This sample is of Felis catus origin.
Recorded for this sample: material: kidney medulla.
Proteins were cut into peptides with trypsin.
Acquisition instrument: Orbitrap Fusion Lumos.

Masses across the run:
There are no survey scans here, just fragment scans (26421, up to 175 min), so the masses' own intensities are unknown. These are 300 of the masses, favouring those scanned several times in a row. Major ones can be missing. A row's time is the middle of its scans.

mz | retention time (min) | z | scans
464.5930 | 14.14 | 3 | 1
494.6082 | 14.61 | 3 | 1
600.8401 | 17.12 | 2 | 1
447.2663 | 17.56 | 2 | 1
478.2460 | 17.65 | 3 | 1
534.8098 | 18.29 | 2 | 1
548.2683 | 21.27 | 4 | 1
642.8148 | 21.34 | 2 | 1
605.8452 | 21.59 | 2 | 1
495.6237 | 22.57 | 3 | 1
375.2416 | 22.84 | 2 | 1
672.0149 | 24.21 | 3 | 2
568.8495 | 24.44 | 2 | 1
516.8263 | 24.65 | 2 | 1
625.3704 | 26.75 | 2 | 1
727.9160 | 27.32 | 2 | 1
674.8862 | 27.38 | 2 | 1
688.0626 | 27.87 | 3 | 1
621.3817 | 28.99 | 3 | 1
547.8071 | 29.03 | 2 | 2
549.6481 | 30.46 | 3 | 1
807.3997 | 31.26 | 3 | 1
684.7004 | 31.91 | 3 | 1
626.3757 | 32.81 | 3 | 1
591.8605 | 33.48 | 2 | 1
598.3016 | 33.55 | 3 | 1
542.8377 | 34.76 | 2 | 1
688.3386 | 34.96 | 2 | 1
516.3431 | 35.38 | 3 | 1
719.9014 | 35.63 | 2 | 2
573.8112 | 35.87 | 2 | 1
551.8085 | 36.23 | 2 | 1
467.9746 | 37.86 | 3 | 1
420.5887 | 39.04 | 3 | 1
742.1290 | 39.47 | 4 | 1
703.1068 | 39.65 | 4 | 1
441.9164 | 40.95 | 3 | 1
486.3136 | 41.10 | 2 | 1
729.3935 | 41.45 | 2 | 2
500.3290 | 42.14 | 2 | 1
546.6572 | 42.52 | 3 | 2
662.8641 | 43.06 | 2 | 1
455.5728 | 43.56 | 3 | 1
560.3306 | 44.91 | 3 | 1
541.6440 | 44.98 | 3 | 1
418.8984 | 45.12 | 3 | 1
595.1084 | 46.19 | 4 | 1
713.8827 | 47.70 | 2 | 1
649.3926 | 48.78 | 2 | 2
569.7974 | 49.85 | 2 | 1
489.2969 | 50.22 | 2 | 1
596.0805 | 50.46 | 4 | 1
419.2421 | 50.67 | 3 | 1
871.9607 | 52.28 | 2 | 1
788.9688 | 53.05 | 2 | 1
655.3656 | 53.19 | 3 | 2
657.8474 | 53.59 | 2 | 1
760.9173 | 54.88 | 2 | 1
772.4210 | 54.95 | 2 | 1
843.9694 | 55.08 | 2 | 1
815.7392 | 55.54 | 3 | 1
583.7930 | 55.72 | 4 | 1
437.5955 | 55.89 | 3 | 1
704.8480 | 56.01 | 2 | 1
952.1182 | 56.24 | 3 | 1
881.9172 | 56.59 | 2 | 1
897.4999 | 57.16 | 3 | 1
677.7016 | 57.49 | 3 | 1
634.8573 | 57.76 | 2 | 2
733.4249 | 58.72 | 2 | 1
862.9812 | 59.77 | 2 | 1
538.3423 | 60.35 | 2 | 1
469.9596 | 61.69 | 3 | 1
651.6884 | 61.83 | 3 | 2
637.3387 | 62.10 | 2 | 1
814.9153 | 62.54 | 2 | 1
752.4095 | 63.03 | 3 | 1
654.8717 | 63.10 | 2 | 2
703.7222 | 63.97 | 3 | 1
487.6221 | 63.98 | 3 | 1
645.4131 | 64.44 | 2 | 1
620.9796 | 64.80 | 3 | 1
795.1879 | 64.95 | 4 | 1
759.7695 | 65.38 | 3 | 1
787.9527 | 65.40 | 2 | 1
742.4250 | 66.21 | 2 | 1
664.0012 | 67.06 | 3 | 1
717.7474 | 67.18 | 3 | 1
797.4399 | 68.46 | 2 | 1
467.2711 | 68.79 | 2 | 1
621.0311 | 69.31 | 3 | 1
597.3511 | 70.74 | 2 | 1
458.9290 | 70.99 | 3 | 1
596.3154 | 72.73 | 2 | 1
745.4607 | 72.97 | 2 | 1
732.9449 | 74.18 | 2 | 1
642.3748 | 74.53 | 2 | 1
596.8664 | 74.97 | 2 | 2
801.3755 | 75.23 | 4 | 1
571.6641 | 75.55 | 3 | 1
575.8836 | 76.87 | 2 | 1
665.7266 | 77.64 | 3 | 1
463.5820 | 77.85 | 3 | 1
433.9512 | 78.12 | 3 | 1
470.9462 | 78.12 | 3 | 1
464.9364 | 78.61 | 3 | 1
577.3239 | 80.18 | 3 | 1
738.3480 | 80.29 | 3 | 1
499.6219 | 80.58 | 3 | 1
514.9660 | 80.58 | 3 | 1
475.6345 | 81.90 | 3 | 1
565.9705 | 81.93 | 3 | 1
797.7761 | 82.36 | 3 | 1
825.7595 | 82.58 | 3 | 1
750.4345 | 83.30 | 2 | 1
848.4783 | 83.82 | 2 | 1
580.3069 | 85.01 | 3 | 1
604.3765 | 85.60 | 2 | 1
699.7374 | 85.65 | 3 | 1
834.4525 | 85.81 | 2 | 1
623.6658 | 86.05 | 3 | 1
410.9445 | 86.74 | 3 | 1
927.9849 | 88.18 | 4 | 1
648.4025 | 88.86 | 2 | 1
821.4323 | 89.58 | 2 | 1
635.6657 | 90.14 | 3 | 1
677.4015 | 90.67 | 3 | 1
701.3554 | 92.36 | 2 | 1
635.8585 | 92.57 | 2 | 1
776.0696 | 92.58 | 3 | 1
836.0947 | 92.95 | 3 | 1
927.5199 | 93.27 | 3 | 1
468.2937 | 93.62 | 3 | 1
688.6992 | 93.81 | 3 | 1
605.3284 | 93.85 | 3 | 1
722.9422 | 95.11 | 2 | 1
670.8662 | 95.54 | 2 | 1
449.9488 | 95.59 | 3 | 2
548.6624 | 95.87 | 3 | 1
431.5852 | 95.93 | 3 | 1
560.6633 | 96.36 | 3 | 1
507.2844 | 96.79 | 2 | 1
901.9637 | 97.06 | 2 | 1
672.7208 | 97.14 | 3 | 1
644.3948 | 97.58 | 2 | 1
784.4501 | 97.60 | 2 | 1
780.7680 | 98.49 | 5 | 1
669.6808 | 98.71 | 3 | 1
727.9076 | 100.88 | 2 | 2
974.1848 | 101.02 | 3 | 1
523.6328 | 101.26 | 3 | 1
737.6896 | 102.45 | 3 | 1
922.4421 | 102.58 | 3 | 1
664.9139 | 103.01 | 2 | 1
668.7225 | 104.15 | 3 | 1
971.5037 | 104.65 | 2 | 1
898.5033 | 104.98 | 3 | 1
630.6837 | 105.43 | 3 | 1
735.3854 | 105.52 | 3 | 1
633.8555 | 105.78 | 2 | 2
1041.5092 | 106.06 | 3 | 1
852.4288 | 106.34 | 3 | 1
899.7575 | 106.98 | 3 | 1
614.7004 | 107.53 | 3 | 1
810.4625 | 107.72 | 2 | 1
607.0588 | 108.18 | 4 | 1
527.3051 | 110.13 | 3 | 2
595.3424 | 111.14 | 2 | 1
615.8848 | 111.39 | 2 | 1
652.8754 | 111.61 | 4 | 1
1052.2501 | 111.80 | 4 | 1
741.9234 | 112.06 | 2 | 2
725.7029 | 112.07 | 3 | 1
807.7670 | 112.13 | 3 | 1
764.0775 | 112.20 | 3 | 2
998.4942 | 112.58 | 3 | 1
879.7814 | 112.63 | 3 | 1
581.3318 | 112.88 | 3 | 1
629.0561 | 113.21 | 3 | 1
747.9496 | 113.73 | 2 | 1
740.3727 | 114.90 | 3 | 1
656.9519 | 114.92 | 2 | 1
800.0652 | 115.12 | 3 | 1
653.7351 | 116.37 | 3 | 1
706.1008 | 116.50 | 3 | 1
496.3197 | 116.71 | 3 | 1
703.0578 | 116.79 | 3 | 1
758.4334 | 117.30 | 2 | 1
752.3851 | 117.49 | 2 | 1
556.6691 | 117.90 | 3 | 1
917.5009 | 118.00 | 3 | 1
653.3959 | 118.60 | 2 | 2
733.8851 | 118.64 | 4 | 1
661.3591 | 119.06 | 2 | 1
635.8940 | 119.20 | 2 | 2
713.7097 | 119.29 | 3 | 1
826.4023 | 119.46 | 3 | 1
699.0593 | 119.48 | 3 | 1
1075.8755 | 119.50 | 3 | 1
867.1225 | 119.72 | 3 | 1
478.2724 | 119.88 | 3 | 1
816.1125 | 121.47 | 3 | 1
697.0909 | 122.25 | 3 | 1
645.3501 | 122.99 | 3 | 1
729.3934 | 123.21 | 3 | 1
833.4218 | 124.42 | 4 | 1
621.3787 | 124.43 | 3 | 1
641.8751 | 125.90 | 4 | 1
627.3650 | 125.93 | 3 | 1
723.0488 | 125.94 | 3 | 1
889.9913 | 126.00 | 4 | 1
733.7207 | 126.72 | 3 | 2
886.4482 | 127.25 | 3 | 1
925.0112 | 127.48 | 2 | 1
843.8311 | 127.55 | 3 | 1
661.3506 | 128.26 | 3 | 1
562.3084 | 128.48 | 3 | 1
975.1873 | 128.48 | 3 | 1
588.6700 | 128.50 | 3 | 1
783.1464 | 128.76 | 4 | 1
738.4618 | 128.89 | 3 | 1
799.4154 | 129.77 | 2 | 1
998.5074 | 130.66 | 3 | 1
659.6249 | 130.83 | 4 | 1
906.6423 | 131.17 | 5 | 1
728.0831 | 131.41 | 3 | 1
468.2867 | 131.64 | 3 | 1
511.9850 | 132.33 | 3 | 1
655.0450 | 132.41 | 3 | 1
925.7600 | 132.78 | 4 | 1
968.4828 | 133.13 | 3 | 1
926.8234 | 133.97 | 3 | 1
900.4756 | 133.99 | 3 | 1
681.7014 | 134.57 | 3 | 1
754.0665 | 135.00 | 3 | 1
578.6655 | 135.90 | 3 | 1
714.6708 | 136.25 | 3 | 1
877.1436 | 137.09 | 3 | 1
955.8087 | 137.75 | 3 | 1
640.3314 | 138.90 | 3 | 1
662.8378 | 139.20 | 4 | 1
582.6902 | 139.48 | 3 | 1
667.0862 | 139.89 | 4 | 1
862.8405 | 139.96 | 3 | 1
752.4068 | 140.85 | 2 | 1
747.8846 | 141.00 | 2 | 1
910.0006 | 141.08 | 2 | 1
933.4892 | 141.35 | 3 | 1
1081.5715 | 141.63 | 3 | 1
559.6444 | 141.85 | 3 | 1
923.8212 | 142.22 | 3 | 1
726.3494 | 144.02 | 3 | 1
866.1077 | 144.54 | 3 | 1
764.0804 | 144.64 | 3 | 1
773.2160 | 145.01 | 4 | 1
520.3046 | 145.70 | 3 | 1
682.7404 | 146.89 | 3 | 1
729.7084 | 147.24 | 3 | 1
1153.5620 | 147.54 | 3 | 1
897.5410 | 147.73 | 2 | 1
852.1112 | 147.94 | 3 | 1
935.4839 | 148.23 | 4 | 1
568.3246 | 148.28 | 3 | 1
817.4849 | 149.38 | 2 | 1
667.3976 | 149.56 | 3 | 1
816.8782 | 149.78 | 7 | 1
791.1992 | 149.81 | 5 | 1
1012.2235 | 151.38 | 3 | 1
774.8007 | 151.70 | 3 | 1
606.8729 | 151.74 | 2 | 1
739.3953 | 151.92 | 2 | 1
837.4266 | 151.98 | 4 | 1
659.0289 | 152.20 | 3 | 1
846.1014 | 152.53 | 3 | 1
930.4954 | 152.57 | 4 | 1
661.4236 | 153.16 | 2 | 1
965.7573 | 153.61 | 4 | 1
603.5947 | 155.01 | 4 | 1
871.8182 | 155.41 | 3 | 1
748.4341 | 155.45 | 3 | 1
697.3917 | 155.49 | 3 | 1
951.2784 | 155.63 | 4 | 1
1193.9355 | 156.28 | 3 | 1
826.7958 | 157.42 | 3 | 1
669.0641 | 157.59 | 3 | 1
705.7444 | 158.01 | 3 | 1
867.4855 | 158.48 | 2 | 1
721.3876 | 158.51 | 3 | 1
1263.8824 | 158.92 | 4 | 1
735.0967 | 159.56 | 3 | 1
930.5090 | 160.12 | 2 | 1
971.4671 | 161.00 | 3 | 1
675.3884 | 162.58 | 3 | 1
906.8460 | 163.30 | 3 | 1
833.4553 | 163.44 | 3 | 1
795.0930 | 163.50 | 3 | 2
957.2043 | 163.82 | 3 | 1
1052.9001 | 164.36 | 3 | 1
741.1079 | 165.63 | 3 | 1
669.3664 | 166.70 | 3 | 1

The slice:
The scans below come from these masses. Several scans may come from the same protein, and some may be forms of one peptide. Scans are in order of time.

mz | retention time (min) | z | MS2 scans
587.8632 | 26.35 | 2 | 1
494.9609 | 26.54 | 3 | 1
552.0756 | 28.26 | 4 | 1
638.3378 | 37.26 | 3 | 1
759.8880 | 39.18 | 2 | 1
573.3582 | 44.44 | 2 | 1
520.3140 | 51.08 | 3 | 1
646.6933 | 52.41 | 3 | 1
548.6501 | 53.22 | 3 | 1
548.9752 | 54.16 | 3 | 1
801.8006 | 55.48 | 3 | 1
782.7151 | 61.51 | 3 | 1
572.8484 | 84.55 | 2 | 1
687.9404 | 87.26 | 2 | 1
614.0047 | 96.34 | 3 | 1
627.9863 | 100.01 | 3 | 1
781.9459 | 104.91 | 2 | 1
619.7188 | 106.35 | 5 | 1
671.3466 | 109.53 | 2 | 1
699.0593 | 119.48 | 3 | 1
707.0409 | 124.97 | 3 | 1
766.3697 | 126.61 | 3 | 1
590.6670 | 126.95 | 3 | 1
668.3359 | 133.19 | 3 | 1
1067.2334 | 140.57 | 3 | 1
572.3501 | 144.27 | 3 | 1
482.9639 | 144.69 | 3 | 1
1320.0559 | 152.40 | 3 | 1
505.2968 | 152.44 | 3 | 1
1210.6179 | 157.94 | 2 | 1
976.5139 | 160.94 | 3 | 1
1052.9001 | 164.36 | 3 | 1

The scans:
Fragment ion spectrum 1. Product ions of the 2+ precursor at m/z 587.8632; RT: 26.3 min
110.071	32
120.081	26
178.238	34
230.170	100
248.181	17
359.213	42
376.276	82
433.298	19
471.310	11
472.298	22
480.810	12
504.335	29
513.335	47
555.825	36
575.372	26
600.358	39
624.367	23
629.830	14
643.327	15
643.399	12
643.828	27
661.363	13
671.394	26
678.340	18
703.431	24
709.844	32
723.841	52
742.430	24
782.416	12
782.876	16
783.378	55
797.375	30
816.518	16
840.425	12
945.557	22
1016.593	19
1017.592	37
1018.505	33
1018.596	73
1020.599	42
Sequences that fit:
1) [+229.1629]-ELQAAGK[+229.1629] | 0.99
Assignments: cleaved tag 230.170 | y1 376.276 | b1 359.213 | b3 600.358 | y3 504.335 | y4 575.372 | b4 671.394 | y5 703.431 | b5 742.430 | b2 472.298 | y2 433.298 | y6 816.518 | a4 643.399

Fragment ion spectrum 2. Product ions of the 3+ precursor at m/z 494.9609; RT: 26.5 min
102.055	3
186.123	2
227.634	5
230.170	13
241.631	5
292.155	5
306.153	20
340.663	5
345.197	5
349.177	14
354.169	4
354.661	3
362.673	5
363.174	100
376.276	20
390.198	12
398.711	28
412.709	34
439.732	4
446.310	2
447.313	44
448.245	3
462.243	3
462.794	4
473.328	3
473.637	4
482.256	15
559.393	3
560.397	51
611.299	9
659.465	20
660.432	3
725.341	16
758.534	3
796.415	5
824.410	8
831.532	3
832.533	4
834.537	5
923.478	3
Sequences that fit:
1) [+229.1629]-DHENVVIAK[+229.1629] | 0.99
Assignments: b4++ 363.174 | y3 560.397 | y2 447.313 | b5++ 412.709 | y4 659.465 | b3++ 306.153 | y1 376.276 | b4 725.341 | b2 482.256 | cleaved tag 230.170 | b3 611.299 | b5 824.410 | b2++ 241.631 | b1 345.197 | a5 796.415 | b4-H2O++ 354.169 | b6 923.478 | b4-NH3++ 354.661 | b6++ 462.243 | imm(E) 102.055 | y5 758.534

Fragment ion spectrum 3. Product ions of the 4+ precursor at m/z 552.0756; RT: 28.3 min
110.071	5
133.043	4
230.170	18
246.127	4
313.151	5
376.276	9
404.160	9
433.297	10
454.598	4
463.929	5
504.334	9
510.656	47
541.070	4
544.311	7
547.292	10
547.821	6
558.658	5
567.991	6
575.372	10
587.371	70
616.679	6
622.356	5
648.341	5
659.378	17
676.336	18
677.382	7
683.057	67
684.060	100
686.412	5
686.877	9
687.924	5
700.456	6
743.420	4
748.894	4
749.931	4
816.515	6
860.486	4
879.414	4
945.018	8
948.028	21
Compared with scan 1, the neutral mass is about 1030.56 Da heavier. Recurring here: that scan's y1, y2, y3, y4 and y6.
Sequences that fit:
1) [+229.1629]-STEEARK[+229.1629]ELQAAGK[+229.1629] | 0.99
Assignments: y10+++ 510.656 | b4 676.336 | cleaved tag 230.170 | y2 433.297 | y4 575.372 | b3 547.292 | b8-NH3++ 686.877 | y3 504.334 | y1 376.276 | b10+++ 544.311 | prec-NH3++++ 547.821 | b11+++ 567.991 | y6 816.515 | b7-NH3++ 622.356 | a4 648.341 | b8+++ 463.929 | b9-NH3++ 743.420

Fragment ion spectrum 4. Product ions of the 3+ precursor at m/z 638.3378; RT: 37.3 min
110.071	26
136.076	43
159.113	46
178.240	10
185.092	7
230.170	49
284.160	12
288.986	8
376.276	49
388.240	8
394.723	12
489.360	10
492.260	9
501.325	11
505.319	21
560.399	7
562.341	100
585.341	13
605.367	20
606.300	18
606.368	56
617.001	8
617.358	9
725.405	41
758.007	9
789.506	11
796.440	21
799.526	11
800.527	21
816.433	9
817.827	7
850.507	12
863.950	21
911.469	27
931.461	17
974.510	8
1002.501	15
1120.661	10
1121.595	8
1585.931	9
Sequences that fit: no confident match

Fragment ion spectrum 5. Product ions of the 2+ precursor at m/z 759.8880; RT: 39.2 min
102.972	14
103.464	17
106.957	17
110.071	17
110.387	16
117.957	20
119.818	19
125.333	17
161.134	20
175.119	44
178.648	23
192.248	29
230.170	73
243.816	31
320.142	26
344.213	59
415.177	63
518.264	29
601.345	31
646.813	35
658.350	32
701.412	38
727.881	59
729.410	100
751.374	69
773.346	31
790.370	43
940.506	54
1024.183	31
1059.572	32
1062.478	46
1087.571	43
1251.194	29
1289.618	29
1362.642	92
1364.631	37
Sequences that fit:
1) [+229.1629]-NLSGQPNFPC[+57.0215]R | 0.99
Assignments: b5 729.410 | cleaved tag 230.170 | prec-NH3++ 751.374 | y3-NH3 415.177 | b1 344.213 | b7 940.506 | y9 1062.478 | y1 175.119 | y6 790.370 | b8 1087.571 | a5 701.412 | a8 1059.572 | b4 601.345 | y6-NH3 773.346

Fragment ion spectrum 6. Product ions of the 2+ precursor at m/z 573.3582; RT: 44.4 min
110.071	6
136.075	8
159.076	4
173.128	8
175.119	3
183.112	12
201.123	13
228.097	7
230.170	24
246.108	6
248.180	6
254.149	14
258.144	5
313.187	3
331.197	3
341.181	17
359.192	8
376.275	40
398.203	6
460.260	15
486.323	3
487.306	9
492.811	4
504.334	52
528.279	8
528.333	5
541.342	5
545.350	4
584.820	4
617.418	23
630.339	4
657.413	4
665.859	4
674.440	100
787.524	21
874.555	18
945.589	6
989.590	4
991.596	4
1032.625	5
Sequences that fit:
1) ISASLGLQK[+229.1629] | 0.99
Assignments: y4 674.440 | y2 504.334 | y1 376.275 | cleaved tag 230.170 | y3 617.418 | y5 787.524 | y6 874.555 | b4-H2O 341.181 | b3-H2O 254.149 | b2 201.123 | b2-H2O 183.112 | y2-NH3 487.306 | b4 359.192 | a2 173.128 | int SAS-H2O 228.097 | y7 945.589 | int SAS 246.108 | y8 1032.625 | int SLG 258.144 | y4-NH3 657.413 | int SA 159.076 | a4 331.197 | y2-H2O 486.323

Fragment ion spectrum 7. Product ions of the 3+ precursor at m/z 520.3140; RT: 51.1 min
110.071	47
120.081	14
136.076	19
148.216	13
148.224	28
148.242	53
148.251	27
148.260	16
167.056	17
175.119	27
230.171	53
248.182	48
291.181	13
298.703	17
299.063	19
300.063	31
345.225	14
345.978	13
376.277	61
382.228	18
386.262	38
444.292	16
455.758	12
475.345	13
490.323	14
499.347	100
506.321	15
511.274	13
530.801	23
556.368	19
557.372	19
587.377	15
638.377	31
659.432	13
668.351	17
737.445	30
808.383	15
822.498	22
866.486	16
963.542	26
Sequences that fit:
1) [+229.1629]-GVIPPEVGHVAVR | 0.99
Assignments: b3 499.347 | cleaved tag 230.171 | imm(H) 110.071 | b2 386.262 | y6 638.377 | y7 737.445 | y1 175.119 | y9 963.542 | y10++ 530.801 | b6 822.498 | y4 444.292 | y8 866.486 | y3 345.225 | y5++ 291.181

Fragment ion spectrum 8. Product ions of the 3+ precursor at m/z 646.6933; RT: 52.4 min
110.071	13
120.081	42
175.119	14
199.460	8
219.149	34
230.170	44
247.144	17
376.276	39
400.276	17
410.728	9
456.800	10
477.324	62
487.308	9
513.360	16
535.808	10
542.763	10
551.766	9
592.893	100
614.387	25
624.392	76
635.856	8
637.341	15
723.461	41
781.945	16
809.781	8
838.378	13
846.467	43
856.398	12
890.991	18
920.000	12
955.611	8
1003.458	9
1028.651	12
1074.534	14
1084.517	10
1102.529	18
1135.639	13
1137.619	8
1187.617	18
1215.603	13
Sequences that fit:
1) VFEGNRPTNSIVFTK[+229.1629] | 0.99
Assignments: y3 624.392 | y2 477.324 | cleaved tag 230.170 | y13++ 846.467 | imm(F) 120.081 | y4 723.461 | y1 376.276 | a2 219.149 | b10 1102.529 | a11 1187.617 | b2 247.144 | y12++ 781.945 | a10 1074.534 | b11 1215.603 | y14++ 920.000 | b10-H2O++ 542.763 | b10-H2O 1084.517 | b10++ 551.766

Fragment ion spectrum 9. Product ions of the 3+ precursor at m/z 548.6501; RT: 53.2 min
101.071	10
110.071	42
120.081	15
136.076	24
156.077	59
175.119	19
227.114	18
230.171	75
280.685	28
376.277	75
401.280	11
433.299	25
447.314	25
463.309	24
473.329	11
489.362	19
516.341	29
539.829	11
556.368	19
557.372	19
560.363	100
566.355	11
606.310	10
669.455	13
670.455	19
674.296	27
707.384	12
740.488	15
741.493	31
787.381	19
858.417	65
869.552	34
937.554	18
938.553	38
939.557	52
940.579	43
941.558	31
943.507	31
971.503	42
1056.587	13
Sequences that fit:
1) RVC[+57.0215]EEIAIIPSK[+229.1629] | 0.99
Assignments: y3 560.363 | cleaved tag 230.171 | y1 376.277 | b7 858.417 | b8 971.503 | a8 943.507 | y3++ 280.685 | b5 674.296 | y2 463.309 | b6 787.381 | b2-NH3++ 120.081

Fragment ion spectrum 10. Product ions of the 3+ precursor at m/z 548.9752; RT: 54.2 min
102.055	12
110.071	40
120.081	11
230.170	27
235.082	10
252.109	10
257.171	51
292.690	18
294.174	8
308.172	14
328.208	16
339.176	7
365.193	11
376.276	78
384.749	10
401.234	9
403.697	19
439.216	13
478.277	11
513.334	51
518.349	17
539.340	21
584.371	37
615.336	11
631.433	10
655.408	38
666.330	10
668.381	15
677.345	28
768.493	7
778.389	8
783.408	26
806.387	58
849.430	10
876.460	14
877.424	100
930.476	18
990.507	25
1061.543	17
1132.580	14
Sequences that fit:
1) [+229.1629]-GNFEEALAAHK[+229.1629] | 0.99
Assignments: b6 877.424 | y1 376.276 | b5 806.387 | y2 513.334 | y2++ 257.171 | imm(H) 110.071 | y4 655.408 | y3 584.371 | b4 677.345 | cleaved tag 230.170 | b7 990.507 | y3++ 292.690 | b8 1061.543 | y4++ 328.208 | b9 1132.580 | imm(E) 102.055 | imm(F) 120.081 | a6 849.430 | y5++ 384.749 | b2 401.234 | a5 778.389 | y5 768.493

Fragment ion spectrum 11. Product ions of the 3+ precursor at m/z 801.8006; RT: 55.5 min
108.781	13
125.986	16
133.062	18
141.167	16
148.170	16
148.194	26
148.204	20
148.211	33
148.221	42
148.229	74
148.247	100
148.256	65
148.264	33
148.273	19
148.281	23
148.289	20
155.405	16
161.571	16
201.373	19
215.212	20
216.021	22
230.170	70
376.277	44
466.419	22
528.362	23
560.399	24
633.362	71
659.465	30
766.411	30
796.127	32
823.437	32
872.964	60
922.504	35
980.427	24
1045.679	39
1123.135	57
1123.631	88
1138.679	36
Against scan 2, the neutral mass is about 920.52 Da heavier. Recurring here: that scan's y1, y3 and y4. Moved by the same mass, divided by the ion's charge: that scan's b3++ to 766.411 (b9++ here), b4++ to 823.437 (b10++ here), b5++ to 872.964 (b11++ here), b6++ to 922.504 (b12++ here).
Sequences that fit:
1) [+229.1629]-LGETYK[+229.1629]DHENVVIAK[+229.1629] | 0.90
Assignments: b7++ 633.362 | cleaved tag 230.170 | b11++ 872.964 | y1 376.277 | y8 1138.679 | b12++ 922.504 | b10++ 823.437 | prec-NH3+++ 796.127 | y4 659.465 | b9++ 766.411 | y3 560.399

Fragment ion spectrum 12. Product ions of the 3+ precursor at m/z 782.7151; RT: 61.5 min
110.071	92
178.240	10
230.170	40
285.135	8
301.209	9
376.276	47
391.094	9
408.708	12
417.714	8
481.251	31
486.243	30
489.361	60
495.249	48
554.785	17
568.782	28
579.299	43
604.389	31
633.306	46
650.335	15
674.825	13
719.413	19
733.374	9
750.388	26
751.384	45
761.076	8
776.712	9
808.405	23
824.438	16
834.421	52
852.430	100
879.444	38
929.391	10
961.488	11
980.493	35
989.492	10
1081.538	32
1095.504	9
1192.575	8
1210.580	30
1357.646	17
Sequences that fit:
1) [+229.1629]-AYDATTHFETTC[+57.0215]DDIK[+229.1629] | 0.99
Assignments: b6 852.430 | imm(H) 110.071 | y2 489.361 | b6-H2O 834.421 | b7++ 495.249 | y1 376.276 | b9++ 633.306 | b5 751.384 | b3 579.299 | cleaved tag 230.170 | y5 879.444 | y6 980.493 | y7 1081.538 | y3 604.389 | b7-H2O++ 486.243 | y8 1210.580 | b8++ 568.782 | y4 719.413 | y9 1357.646 | a6 824.438 | b4 650.335 | b10-H2O++ 674.825 | b7 989.492 | b14++ 929.391 | b1 301.209 | b5-H2O 733.374 | int C[+57.0215]DD 391.094 | prec-H2O+++ 776.712 | int HF 285.135 | y8-H2O 1192.575

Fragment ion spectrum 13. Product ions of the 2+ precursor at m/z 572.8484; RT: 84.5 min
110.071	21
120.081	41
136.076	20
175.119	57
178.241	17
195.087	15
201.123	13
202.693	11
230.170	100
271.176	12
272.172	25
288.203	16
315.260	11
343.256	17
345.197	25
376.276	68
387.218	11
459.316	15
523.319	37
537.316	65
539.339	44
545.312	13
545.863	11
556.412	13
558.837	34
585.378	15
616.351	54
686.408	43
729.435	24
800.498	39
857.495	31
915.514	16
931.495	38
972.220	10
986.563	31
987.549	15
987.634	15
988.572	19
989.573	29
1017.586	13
Sequences that fit:
1) [+229.1629]-DLSALQLR | 0.99
Assignments: cleaved tag 230.170 | y1 175.119 | b4 616.351 | y7 800.498 | b6 857.495 | b1 345.197 | b5 729.435 | y2 288.203 | b3 545.312 | y2-NH3 271.176

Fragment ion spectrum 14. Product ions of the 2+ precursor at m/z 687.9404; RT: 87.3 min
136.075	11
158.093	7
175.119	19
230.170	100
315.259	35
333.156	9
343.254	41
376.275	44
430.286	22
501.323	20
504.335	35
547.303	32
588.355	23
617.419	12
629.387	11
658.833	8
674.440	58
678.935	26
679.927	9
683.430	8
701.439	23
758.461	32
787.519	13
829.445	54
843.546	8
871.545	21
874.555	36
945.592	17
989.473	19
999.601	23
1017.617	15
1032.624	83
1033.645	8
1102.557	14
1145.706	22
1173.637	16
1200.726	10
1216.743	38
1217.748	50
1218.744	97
Compared with scan 6, this peptide measures about 229.16 Da heavier. Recurring here: that scan's y1, y2, y3, y4, y5, y6, y7 and y8. Shifted by that mass: that scan's b2 to 430.286, b4 to 588.355.
Sequences that fit:
1) [+229.1629]-ISASLGLQK[+229.1629] | 0.99
Assignments: cleaved tag 230.170 | y8 1032.624 | y4 674.440 | y1 376.275 | b1 343.254 | y6 874.555 | y2 504.335 | a1 315.259 | b6 758.461 | prec-H2O++ 678.935 | b8 999.601 | b5 701.439 | b4 588.355 | b2 430.286 | b7 871.545 | b3 501.323 | y7 945.592 | y5 787.519 | y3 617.419 | b5-H2O 683.430 | a7 843.546

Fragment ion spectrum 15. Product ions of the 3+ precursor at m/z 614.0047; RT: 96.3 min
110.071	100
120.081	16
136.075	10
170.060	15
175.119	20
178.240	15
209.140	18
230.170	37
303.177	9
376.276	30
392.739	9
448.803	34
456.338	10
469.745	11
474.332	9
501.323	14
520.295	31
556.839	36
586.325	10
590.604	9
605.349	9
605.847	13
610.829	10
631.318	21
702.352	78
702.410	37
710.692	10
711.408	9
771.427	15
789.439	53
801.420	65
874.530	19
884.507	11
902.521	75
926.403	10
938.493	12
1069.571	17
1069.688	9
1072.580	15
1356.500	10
Sequences that fit:
1) [+229.1629]-LIMDSLHVAAQEQR | 0.99
Assignments: imm(H) 110.071 | y6 702.352 | b6 902.521 | y7 801.420 | b5 789.439 | cleaved tag 230.170 | b4 702.410 | b7++ 520.295 | y5 631.318 | y1 175.119 | a6 874.530 | b5-H2O 771.427 | b9++ isotope 605.847 | y8 938.493 | b6-H2O 884.507 | y8++ 469.745 | b2 456.338 | b9++ 605.349 | y2 303.177

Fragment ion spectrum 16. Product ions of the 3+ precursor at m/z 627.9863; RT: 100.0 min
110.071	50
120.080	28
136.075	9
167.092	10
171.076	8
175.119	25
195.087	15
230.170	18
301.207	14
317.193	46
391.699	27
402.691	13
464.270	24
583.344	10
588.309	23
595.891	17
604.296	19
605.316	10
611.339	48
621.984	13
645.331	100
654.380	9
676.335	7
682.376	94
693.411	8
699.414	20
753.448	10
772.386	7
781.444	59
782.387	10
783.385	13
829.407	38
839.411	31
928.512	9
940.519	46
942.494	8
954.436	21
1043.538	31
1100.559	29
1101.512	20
Sequences that fit:
1) [+229.1629]-AYFAVFDGHGGVDAAR | 0.99
Assignments: y7 645.331 | b4 682.376 | b5 781.444 | imm(H) 110.071 | b3 611.339 | y3 317.193 | b7 1043.538 | y9 839.411 | b8 1100.559 | imm(F) 120.080 | y8++ 391.699 | y1 175.119 | b2 464.270 | y6 588.309 | y10 954.436 | y11 1101.512 | cleaved tag 230.170 | int GH 195.087 | b1 301.207 | b13++ 783.385 | prec-H2O+++ 621.984 | y8 782.387 | int GH-CO 167.092 | a3 583.344 | a5 753.448 | b6 928.512 | a4 654.380 | imm(Y) 136.075 | b11++ 676.335

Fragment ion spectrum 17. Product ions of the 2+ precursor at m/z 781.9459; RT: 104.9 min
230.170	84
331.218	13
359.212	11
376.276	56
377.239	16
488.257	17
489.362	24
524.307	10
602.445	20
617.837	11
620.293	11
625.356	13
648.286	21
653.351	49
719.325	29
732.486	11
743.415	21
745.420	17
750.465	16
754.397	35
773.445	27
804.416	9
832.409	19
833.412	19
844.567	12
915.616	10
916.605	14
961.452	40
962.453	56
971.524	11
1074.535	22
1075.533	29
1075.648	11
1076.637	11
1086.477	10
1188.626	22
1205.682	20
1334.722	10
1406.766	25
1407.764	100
Sequences that fit:
1) [+229.1629]-EEC[+57.0215]ALEIIK[+229.1629] | 0.99
Assignments: cleaved tag 230.170 | y1 376.276 | b6 961.452 | b7 isotope 1075.533 | b4 719.325 | y2 489.362 | b7 1074.535 | b3 648.286 | y3 602.445 | b5 isotope 833.412 | b5 832.409 | b2 488.257 | a1 331.218 | y5 844.567 | a3 620.293 | b1 359.212 | y7 1075.648 | y6 915.616 | a5 804.416

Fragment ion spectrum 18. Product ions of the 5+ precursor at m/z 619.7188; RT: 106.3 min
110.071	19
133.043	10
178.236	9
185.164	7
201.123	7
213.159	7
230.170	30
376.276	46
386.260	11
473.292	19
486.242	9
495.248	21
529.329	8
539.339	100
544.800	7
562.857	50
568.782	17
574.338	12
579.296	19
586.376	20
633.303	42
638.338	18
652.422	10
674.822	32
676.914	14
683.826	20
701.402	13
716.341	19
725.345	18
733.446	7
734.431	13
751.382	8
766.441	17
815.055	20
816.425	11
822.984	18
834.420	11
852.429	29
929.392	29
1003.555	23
Compared with scan 12, the neutral mass is about 748.43 Da heavier. Recurring here: scan 12's b3, b5, b6, b7++, b8++, b9++, b14++ and y1.
Sequences that fit:
1) [+229.1629]-AYDATTHFETTC[+57.0215]DDIK[+229.1629]DIYK[+229.1629] | 0.99
Assignments: y2 539.339 | y5++ 562.857 | y1 376.276 | b9++ 633.303 | b10-H2O++ 674.822 | cleaved tag 230.170 | b14++ 929.392 | b6 852.429 | b7++ 495.248 | b17+++ 815.055 | int DIK[+229.1629] 586.376 | b10++ 683.826 | imm(H) 110.071 | b3 579.296 | int K[+229.1629]D 473.292 | b11-H2O++ 725.345 | b8++ 568.782 | y7++ 676.914 | y8++ 734.431 | int DDIK[+229.1629] 701.402 | b6-H2O 834.420 | y3 652.422 | imm(C(cam)) 133.043 | b7-H2O++ 486.242 | b5 751.382

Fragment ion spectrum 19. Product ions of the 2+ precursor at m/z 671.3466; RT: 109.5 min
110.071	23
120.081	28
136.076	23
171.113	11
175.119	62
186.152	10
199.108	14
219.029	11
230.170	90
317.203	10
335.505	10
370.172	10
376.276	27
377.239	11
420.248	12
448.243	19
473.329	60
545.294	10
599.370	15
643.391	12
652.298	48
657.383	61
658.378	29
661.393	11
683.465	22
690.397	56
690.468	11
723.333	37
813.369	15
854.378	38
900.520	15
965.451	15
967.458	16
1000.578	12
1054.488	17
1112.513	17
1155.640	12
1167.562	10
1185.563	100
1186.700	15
Sequences that fit:
1) [+229.1629]-FC[+57.0215]DAMISIR | 0.99
Assignments: cleaved tag 230.170 | y1 175.119 | y6 690.397 | b3 652.298 | b5 854.378 | b4 723.333 | imm(F) 120.081 | b7 1054.488 | b6 967.458 | y8 965.451 | b1 377.239

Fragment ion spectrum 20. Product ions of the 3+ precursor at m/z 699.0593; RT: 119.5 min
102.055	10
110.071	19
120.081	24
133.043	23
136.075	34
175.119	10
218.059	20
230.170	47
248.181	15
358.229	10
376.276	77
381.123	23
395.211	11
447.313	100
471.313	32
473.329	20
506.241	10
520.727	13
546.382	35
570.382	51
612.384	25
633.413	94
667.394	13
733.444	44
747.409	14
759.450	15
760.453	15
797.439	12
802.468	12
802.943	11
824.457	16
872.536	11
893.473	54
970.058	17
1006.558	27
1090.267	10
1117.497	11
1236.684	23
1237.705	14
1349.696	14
Sequences that fit:
1) [+229.1629]-QIVYC[+57.0215]IGGDNLSVAK[+229.1629] | 0.99
Assignments: y2 447.313 | y4 633.413 | y1 376.276 | b5 893.473 | b3 570.382 | cleaved tag 230.170 | b4 733.444 | y3 546.382 | imm(Y) 136.075 | b2 471.313 | b6 1006.558 | imm(C(cam)) 133.043 | b1 358.229

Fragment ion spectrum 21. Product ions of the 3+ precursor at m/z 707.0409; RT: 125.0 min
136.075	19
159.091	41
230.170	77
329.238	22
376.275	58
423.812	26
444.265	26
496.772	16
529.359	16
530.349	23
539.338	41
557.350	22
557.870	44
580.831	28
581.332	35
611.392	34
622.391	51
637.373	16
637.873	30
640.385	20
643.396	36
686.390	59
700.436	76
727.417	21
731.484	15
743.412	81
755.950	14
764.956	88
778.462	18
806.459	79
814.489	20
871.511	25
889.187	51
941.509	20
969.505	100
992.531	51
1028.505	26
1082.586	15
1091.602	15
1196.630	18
Sequences that fit:
1) [+229.1629]-VLNSYWVGEDSTYK[+229.1629] | 0.98
Assignments: b5 806.459 | cleaved tag 230.170 | y1 376.275 | b6 992.531 | y2 539.338 | imm(W) 159.091 | b4 643.396 | y7 1028.505 | b1 329.238 | y4 727.417 | y3 640.385 | imm(Y) 136.075 | a5 778.462 | b7 1091.602
Looks chimeric with: [+229.1629]-VDIEGPEINVEGVEGGLK[+229.1629]GPK[+229.1629] (4+, m/z 706.66): b2 444.265 | y3 530.349 | b3 557.350 | b4 686.390 | b5 743.412 | b7 969.505 | b8 1082.586 | b9 1196.630

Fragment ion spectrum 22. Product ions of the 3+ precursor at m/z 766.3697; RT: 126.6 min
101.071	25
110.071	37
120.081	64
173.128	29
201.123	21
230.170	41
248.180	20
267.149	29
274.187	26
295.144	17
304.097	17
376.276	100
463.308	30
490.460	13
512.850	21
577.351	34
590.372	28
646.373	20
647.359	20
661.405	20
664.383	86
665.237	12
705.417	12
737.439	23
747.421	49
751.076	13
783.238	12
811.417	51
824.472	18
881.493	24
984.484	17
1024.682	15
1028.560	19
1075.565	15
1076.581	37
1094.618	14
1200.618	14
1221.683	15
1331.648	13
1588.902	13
Sequences that fit: unknown

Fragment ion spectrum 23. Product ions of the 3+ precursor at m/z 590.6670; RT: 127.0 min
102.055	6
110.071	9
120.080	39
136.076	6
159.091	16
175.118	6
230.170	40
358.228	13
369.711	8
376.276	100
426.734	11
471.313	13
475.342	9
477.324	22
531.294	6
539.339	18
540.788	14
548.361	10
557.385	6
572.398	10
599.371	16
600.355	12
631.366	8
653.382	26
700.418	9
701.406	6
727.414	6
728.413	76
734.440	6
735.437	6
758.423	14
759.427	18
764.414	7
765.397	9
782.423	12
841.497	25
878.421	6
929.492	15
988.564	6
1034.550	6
Sequences that fit:
1) [+229.1629]-QLQEIFENYK[+229.1629] | 0.99
Assignments: y1 376.276 | b4 728.413 | cleaved tag 230.170 | imm(F) 120.080 | y3 653.382 | b5 841.497 | y2 539.339 | b3 599.371 | y5 929.492 | b2 471.313 | b1 358.228 | y4 782.423 | a4 700.418 | y4-NH3 765.397 | y4-H2O 764.414 | imm(E) 102.055 | imm(Y) 136.076 | b6 988.564

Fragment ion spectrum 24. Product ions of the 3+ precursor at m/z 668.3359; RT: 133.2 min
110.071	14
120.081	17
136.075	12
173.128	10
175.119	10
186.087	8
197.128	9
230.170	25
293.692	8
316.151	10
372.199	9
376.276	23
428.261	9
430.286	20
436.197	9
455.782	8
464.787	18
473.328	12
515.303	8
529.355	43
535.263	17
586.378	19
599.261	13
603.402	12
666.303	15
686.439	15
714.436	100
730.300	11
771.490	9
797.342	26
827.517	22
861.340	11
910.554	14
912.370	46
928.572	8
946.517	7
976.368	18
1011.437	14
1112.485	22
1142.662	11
Sequences that fit:
1) [+229.1629]-TVVGQITVDMMYGGM[+15.9949]R | 0.99
Assignments: b5 714.436 | y8-CH4SO 912.370 | b3 529.355 | y7-CH4SO 797.342 | cleaved tag 230.170 | y10-CH4SO 1112.485 | b6 827.517 | b2 430.286 | b4 586.378 | y8 976.368 | y5-CH4SO 535.263 | a5 686.439 | y6-CH4SO 666.303 | y9-CH4SO 1011.437 | b7-H2O 910.554 | y5 599.261 | imm(Y) 136.075 | b9 1142.662 | y7 861.340 | y6 730.300 | int TVD 316.151 | y1 175.119 | y4 436.197 | y4-CH4SO 372.199 | b7 928.572 | int GQ 186.087

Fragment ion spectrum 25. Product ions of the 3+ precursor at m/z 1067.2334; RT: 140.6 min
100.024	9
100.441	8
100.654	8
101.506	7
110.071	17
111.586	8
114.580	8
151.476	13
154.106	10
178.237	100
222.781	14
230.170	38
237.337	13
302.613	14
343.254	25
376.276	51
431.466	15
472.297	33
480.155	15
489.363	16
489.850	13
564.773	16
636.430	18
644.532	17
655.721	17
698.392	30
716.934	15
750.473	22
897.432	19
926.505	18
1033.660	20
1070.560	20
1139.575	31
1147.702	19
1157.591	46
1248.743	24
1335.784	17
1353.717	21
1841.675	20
Sequences that fit:
1) [+229.1629]-IEPELDGSSPVTSHDASTNGLINFIK[+229.1629] | 0.99
Assignments: y1 376.276 | b9 1157.591 | cleaved tag 230.170 | b2 472.297 | b9-H2O 1139.575 | b4 698.392 | b1 343.254 | y9 1248.743 | y4 750.473 | b11 1353.717 | b8 1070.560 | y7 1033.660 | y8 1147.702 | y3 636.430 | b6 926.505 | y10 1335.784 | imm(H) 110.071 | y2 489.363

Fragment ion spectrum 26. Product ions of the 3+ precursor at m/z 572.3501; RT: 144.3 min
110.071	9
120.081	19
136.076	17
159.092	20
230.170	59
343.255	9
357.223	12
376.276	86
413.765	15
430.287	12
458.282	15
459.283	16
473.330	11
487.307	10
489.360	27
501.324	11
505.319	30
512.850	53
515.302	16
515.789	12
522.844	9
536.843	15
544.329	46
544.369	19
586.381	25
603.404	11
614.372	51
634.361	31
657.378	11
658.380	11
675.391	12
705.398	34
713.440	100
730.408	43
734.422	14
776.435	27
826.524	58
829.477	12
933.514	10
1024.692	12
Sequences that fit:
1) [+229.1629]-ADVVVLLAAEEK[+229.1629] | 0.99
Assignments: b5 713.440 | y1 376.276 | cleaved tag 230.170 | b6 826.524 | b4 614.372 | y4 705.398 | y3 634.361 | y2 505.319 | y5 776.435 | b3 515.302 | a3 487.307

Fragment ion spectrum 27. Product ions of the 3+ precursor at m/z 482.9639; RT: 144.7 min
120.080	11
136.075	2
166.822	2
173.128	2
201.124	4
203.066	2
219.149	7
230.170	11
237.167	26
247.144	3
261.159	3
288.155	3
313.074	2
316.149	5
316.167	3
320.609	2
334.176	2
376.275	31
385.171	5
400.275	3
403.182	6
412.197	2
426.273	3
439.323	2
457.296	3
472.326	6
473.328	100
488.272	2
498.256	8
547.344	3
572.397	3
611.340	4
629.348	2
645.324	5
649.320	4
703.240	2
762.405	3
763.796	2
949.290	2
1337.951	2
Sequences that fit:
1) FVSISDLLVPK[+229.1629] | 0.99
Assignments: y2 473.328 | y1 376.275 | y2++ 237.167 | cleaved tag 230.170 | imm(F) 120.080 | a2 219.149 | int SISD 403.182 | int ISD 316.149 | b6 649.320 | int SI 201.124 | b3-H2O 316.167 | y3 572.397 | int SIS 288.155 | b2 247.144 | b7 762.405 | y6++ 457.296 | int SI-CO 173.128 | b3 334.176 | int SD 203.066

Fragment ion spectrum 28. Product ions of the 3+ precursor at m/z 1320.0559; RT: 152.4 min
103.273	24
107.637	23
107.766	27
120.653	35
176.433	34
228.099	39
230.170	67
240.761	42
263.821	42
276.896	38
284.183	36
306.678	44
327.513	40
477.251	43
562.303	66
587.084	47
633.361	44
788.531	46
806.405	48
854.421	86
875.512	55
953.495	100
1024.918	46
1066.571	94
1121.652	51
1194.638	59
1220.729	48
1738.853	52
Sequences that fit:
1) [+229.1629]-AFYENVLGAQVSEVVPVPEHGVSVVFVNLGNTK[+229.1629] as its M+1 isotope | 0.60
Assignments: b6 953.495 | b7 1066.571 | b5 854.421 | cleaved tag 230.170 | b9 1194.638 | y6 875.512 | y8 1121.652 | y9 1220.729

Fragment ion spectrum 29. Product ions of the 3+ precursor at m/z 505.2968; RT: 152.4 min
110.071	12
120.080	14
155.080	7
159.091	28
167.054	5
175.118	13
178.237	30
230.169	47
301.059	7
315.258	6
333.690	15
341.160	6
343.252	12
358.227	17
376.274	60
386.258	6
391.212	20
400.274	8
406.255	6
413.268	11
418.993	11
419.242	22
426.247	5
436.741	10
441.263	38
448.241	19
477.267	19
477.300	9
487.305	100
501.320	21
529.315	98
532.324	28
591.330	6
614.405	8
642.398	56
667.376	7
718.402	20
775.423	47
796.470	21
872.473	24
Sequences that fit:
1) [+229.1629]-LGELPGWILMR | 0.99
Assignments: b3 529.315 | b4 642.398 | cleaved tag 230.169 | y6 775.423 | y4 532.324 | imm(W) 159.091 | y7 872.473 | y3 419.242 | a3 501.320 | b6 796.470 | y5 718.402 | y10+++ 391.212 | y1 175.118 | b1 343.252 | y7++ 436.741 | a4 614.405 | b2 400.274 | int PG 155.080 | a1 315.258 | int PGW 341.160

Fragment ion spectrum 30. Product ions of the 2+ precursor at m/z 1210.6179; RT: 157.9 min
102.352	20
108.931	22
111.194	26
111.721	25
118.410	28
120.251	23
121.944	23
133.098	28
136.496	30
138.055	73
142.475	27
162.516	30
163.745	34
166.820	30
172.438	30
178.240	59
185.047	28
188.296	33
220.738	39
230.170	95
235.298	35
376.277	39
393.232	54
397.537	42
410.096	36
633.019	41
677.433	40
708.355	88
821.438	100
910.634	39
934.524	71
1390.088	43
Sequences that fit:
1) [+229.1629]-YWELIYEDC[+57.0215]MDLIAK[+229.1629] | 0.90
Assignments: b4 821.438 | cleaved tag 230.170 | b3 708.355 | b5 934.524 | b1 393.232 | y1 376.277

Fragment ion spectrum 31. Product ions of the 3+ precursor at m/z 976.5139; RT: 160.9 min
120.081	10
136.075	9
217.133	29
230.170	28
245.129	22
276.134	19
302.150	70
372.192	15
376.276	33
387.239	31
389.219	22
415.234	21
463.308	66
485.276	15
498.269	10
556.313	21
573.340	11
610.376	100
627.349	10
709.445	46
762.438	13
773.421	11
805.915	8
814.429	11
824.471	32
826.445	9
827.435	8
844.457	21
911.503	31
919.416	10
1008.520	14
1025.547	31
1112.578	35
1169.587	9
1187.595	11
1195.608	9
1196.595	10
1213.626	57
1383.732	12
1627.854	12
Sequences that fit:
1) QFLLAAEAIDDIPFGITSNSDVFSK[+229.1629] | 0.99
Assignments: y3 610.376 | int PFG 302.150 | y2 463.308 | y9 1213.626 | y4 709.445 | y8 1112.578 | y1 376.276 | y5 824.471 | y6 911.503 | y7 1025.547 | int PF-CO 217.133 | cleaved tag 230.170 | int PF 245.129 | b3 389.219 | int IPFG 415.234 | b5-NH3 556.313 | b8 844.457 | b2 276.134 | b4-NH3 485.276 | b3-NH3 372.192 | y7-NH3 1008.520 | y11 1383.732 | y13 1627.854 | b5 573.340 | b7 773.421 | y13++ 814.429 | b11 1187.595 | b6-NH3 627.349 | y9-NH3 1196.595 | imm(F) 120.081 | b11-H2O 1169.587 | y9-H2O 1195.608 | b8-H2O 826.445 | y13-NH3++ 805.915 | b8-NH3 827.435

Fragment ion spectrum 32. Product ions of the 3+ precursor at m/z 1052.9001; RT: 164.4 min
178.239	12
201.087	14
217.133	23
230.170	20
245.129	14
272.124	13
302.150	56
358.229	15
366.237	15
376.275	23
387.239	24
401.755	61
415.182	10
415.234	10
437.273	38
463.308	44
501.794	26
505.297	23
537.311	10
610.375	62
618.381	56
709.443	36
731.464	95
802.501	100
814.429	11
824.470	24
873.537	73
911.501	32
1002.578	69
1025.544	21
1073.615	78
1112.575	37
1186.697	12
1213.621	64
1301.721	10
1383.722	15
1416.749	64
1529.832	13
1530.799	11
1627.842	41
Relative to scan 31, this peptide measures about 229.16 Da heavier. Recurring here: scan 31's y5, y6, y7, y8, y9, y11, y13 and y13++. Shifted by that mass: scan 31's b2 to 505.297, b3 to 618.381, b5 to 802.501, b7 to 1002.578, b8 to 1073.615.
Sequences that fit:
1) [+229.1629]-QFLLAAEAIDDIPFGITSNSDVFSK[+229.1629] | 0.99
Assignments: b5 802.501 | b4 731.464 | b8 1073.615 | b6 873.537 | b7 1002.578 | b11 1416.749 | y9 1213.621 | y3 610.375 | b3 618.381 | int PFG 302.150 | y2 463.308 | y13 1627.842 | y8 1112.575 | y4 709.443 | y6 911.501 | y5 824.470 | b2 505.297 | int PF-CO 217.133 | y1 376.275 | y7 1025.544 | cleaved tag 230.170 | y11 1383.722 | b1 358.229 | int PF 245.129 | int AE 201.087 | int AAE 272.124 | b12 1529.832 | b9 1186.697 | y12 1530.799 | y13++ 814.429 | int IPFG 415.234 | b10 1301.721 | int AIDD 415.182

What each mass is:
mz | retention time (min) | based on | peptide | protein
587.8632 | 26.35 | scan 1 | [+229.1629]-ELQAAGK[+229.1629] | GPI
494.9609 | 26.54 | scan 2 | [+229.1629]-DHENVVIAK[+229.1629] | P4HB
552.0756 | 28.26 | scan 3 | [+229.1629]-STEEARK[+229.1629]ELQAAGK[+229.1629] | GPI
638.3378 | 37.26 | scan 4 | not assigned | -
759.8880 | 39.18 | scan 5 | [+229.1629]-NLSGQPNFPC[+57.0215]R | TM9SF3
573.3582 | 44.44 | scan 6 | ISASLGLQK[+229.1629] | MAC-inhibitory protein (A0ABI7Z3H5)
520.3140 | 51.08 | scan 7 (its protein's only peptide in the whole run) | [+229.1629]-GVIPPEVGHVAVR | ENGASE (rests on one peptide)
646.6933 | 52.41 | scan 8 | VFEGNRPTNSIVFTK[+229.1629] | GPI
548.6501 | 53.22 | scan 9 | RVC[+57.0215]EEIAIIPSK[+229.1629] | RPS17
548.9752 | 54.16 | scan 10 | [+229.1629]-GNFEEALAAHK[+229.1629] | P4HB
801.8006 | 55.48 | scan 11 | [+229.1629]-LGETYK[+229.1629]DHENVVIAK[+229.1629] | P4HB
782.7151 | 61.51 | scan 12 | [+229.1629]-AYDATTHFETTC[+57.0215]DDIK[+229.1629] | GDI2
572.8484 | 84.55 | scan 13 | [+229.1629]-DLSALQLR | PPP6R1
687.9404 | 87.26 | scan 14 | [+229.1629]-ISASLGLQK[+229.1629] | MAC-inhibitory protein (A0ABI7Z3H5)
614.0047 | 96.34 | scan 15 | [+229.1629]-LIMDSLHVAAQEQR | MFN2
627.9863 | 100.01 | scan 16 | [+229.1629]-AYFAVFDGHGGVDAAR | PPM1F
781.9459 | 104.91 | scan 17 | [+229.1629]-EEC[+57.0215]ALEIIK[+229.1629] | HSD11B1
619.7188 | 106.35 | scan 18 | [+229.1629]-AYDATTHFETTC[+57.0215]DDIK[+229.1629]DIYK[+229.1629] | GDI2
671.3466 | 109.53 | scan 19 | [+229.1629]-FC[+57.0215]DAMISIR | GLDC
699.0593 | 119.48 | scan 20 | [+229.1629]-QIVYC[+57.0215]IGGDNLSVAK[+229.1629] | PSMD5
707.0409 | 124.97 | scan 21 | [+229.1629]-VLNSYWVGEDSTYK[+229.1629] | FGF3
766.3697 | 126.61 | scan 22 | not assigned | -
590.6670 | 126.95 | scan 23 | [+229.1629]-QLQEIFENYK[+229.1629] | TPR
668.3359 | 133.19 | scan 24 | [+229.1629]-TVVGQITVDMMYGGM[+15.9949]R | Citrate synthase (A0ABI7ZYG6)
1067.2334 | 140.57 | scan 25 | [+229.1629]-IEPELDGSSPVTSHDASTNGLINFIK[+229.1629] | GPI
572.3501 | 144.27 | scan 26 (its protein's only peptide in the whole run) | [+229.1629]-ADVVVLLAAEEK[+229.1629] | MS4A1 (rests on one peptide)
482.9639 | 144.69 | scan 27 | FVSISDLLVPK[+229.1629] | GDI2
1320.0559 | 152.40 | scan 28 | [+229.1629]-AFYENVLGAQVSEVVPVPEHGVSVVFVNLGNTK[+229.1629] as its M+1 isotope (uncertain) | MCEE, if the peptide is right
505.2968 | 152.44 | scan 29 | [+229.1629]-LGELPGWILMR | ATP5MF
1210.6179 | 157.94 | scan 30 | [+229.1629]-YWELIYEDC[+57.0215]MDLIAK[+229.1629] | Citrate synthase (A0ABI7ZYG6)
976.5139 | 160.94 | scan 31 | QFLLAAEAIDDIPFGITSNSDVFSK[+229.1629] | P4HB
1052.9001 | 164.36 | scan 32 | [+229.1629]-QFLLAAEAIDDIPFGITSNSDVFSK[+229.1629] | P4HB

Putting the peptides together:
- Scans 1, 3, 8 and 25: 4 peptides of Glucose-6-phosphate isomerase (GPI, A0ABI7XMM7). These scans cover residues 521-534, 547-561 and 605-630 of its 638 residues.
- Scans 2, 10, 11, 31 and 32: 4 peptides of Protein disulfide-isomerase (P4HB, A0ABI7YP54). These scans cover residues 34-44, 173-197 and 412-426 of its 510 residues.
- Scans 12, 18 and 27: 3 peptides of Rab GDP dissociation inhibitor (GDI2, A0ABI7Y7N5). These scans cover residues 380-390 and 403-422 of its 445 residues.
- Scans 24 and 30: 2 peptides of Citrate synthase (CS, A0ABI7ZYG6). These scans cover residues 72-87 and 208-222 of its 480 residues.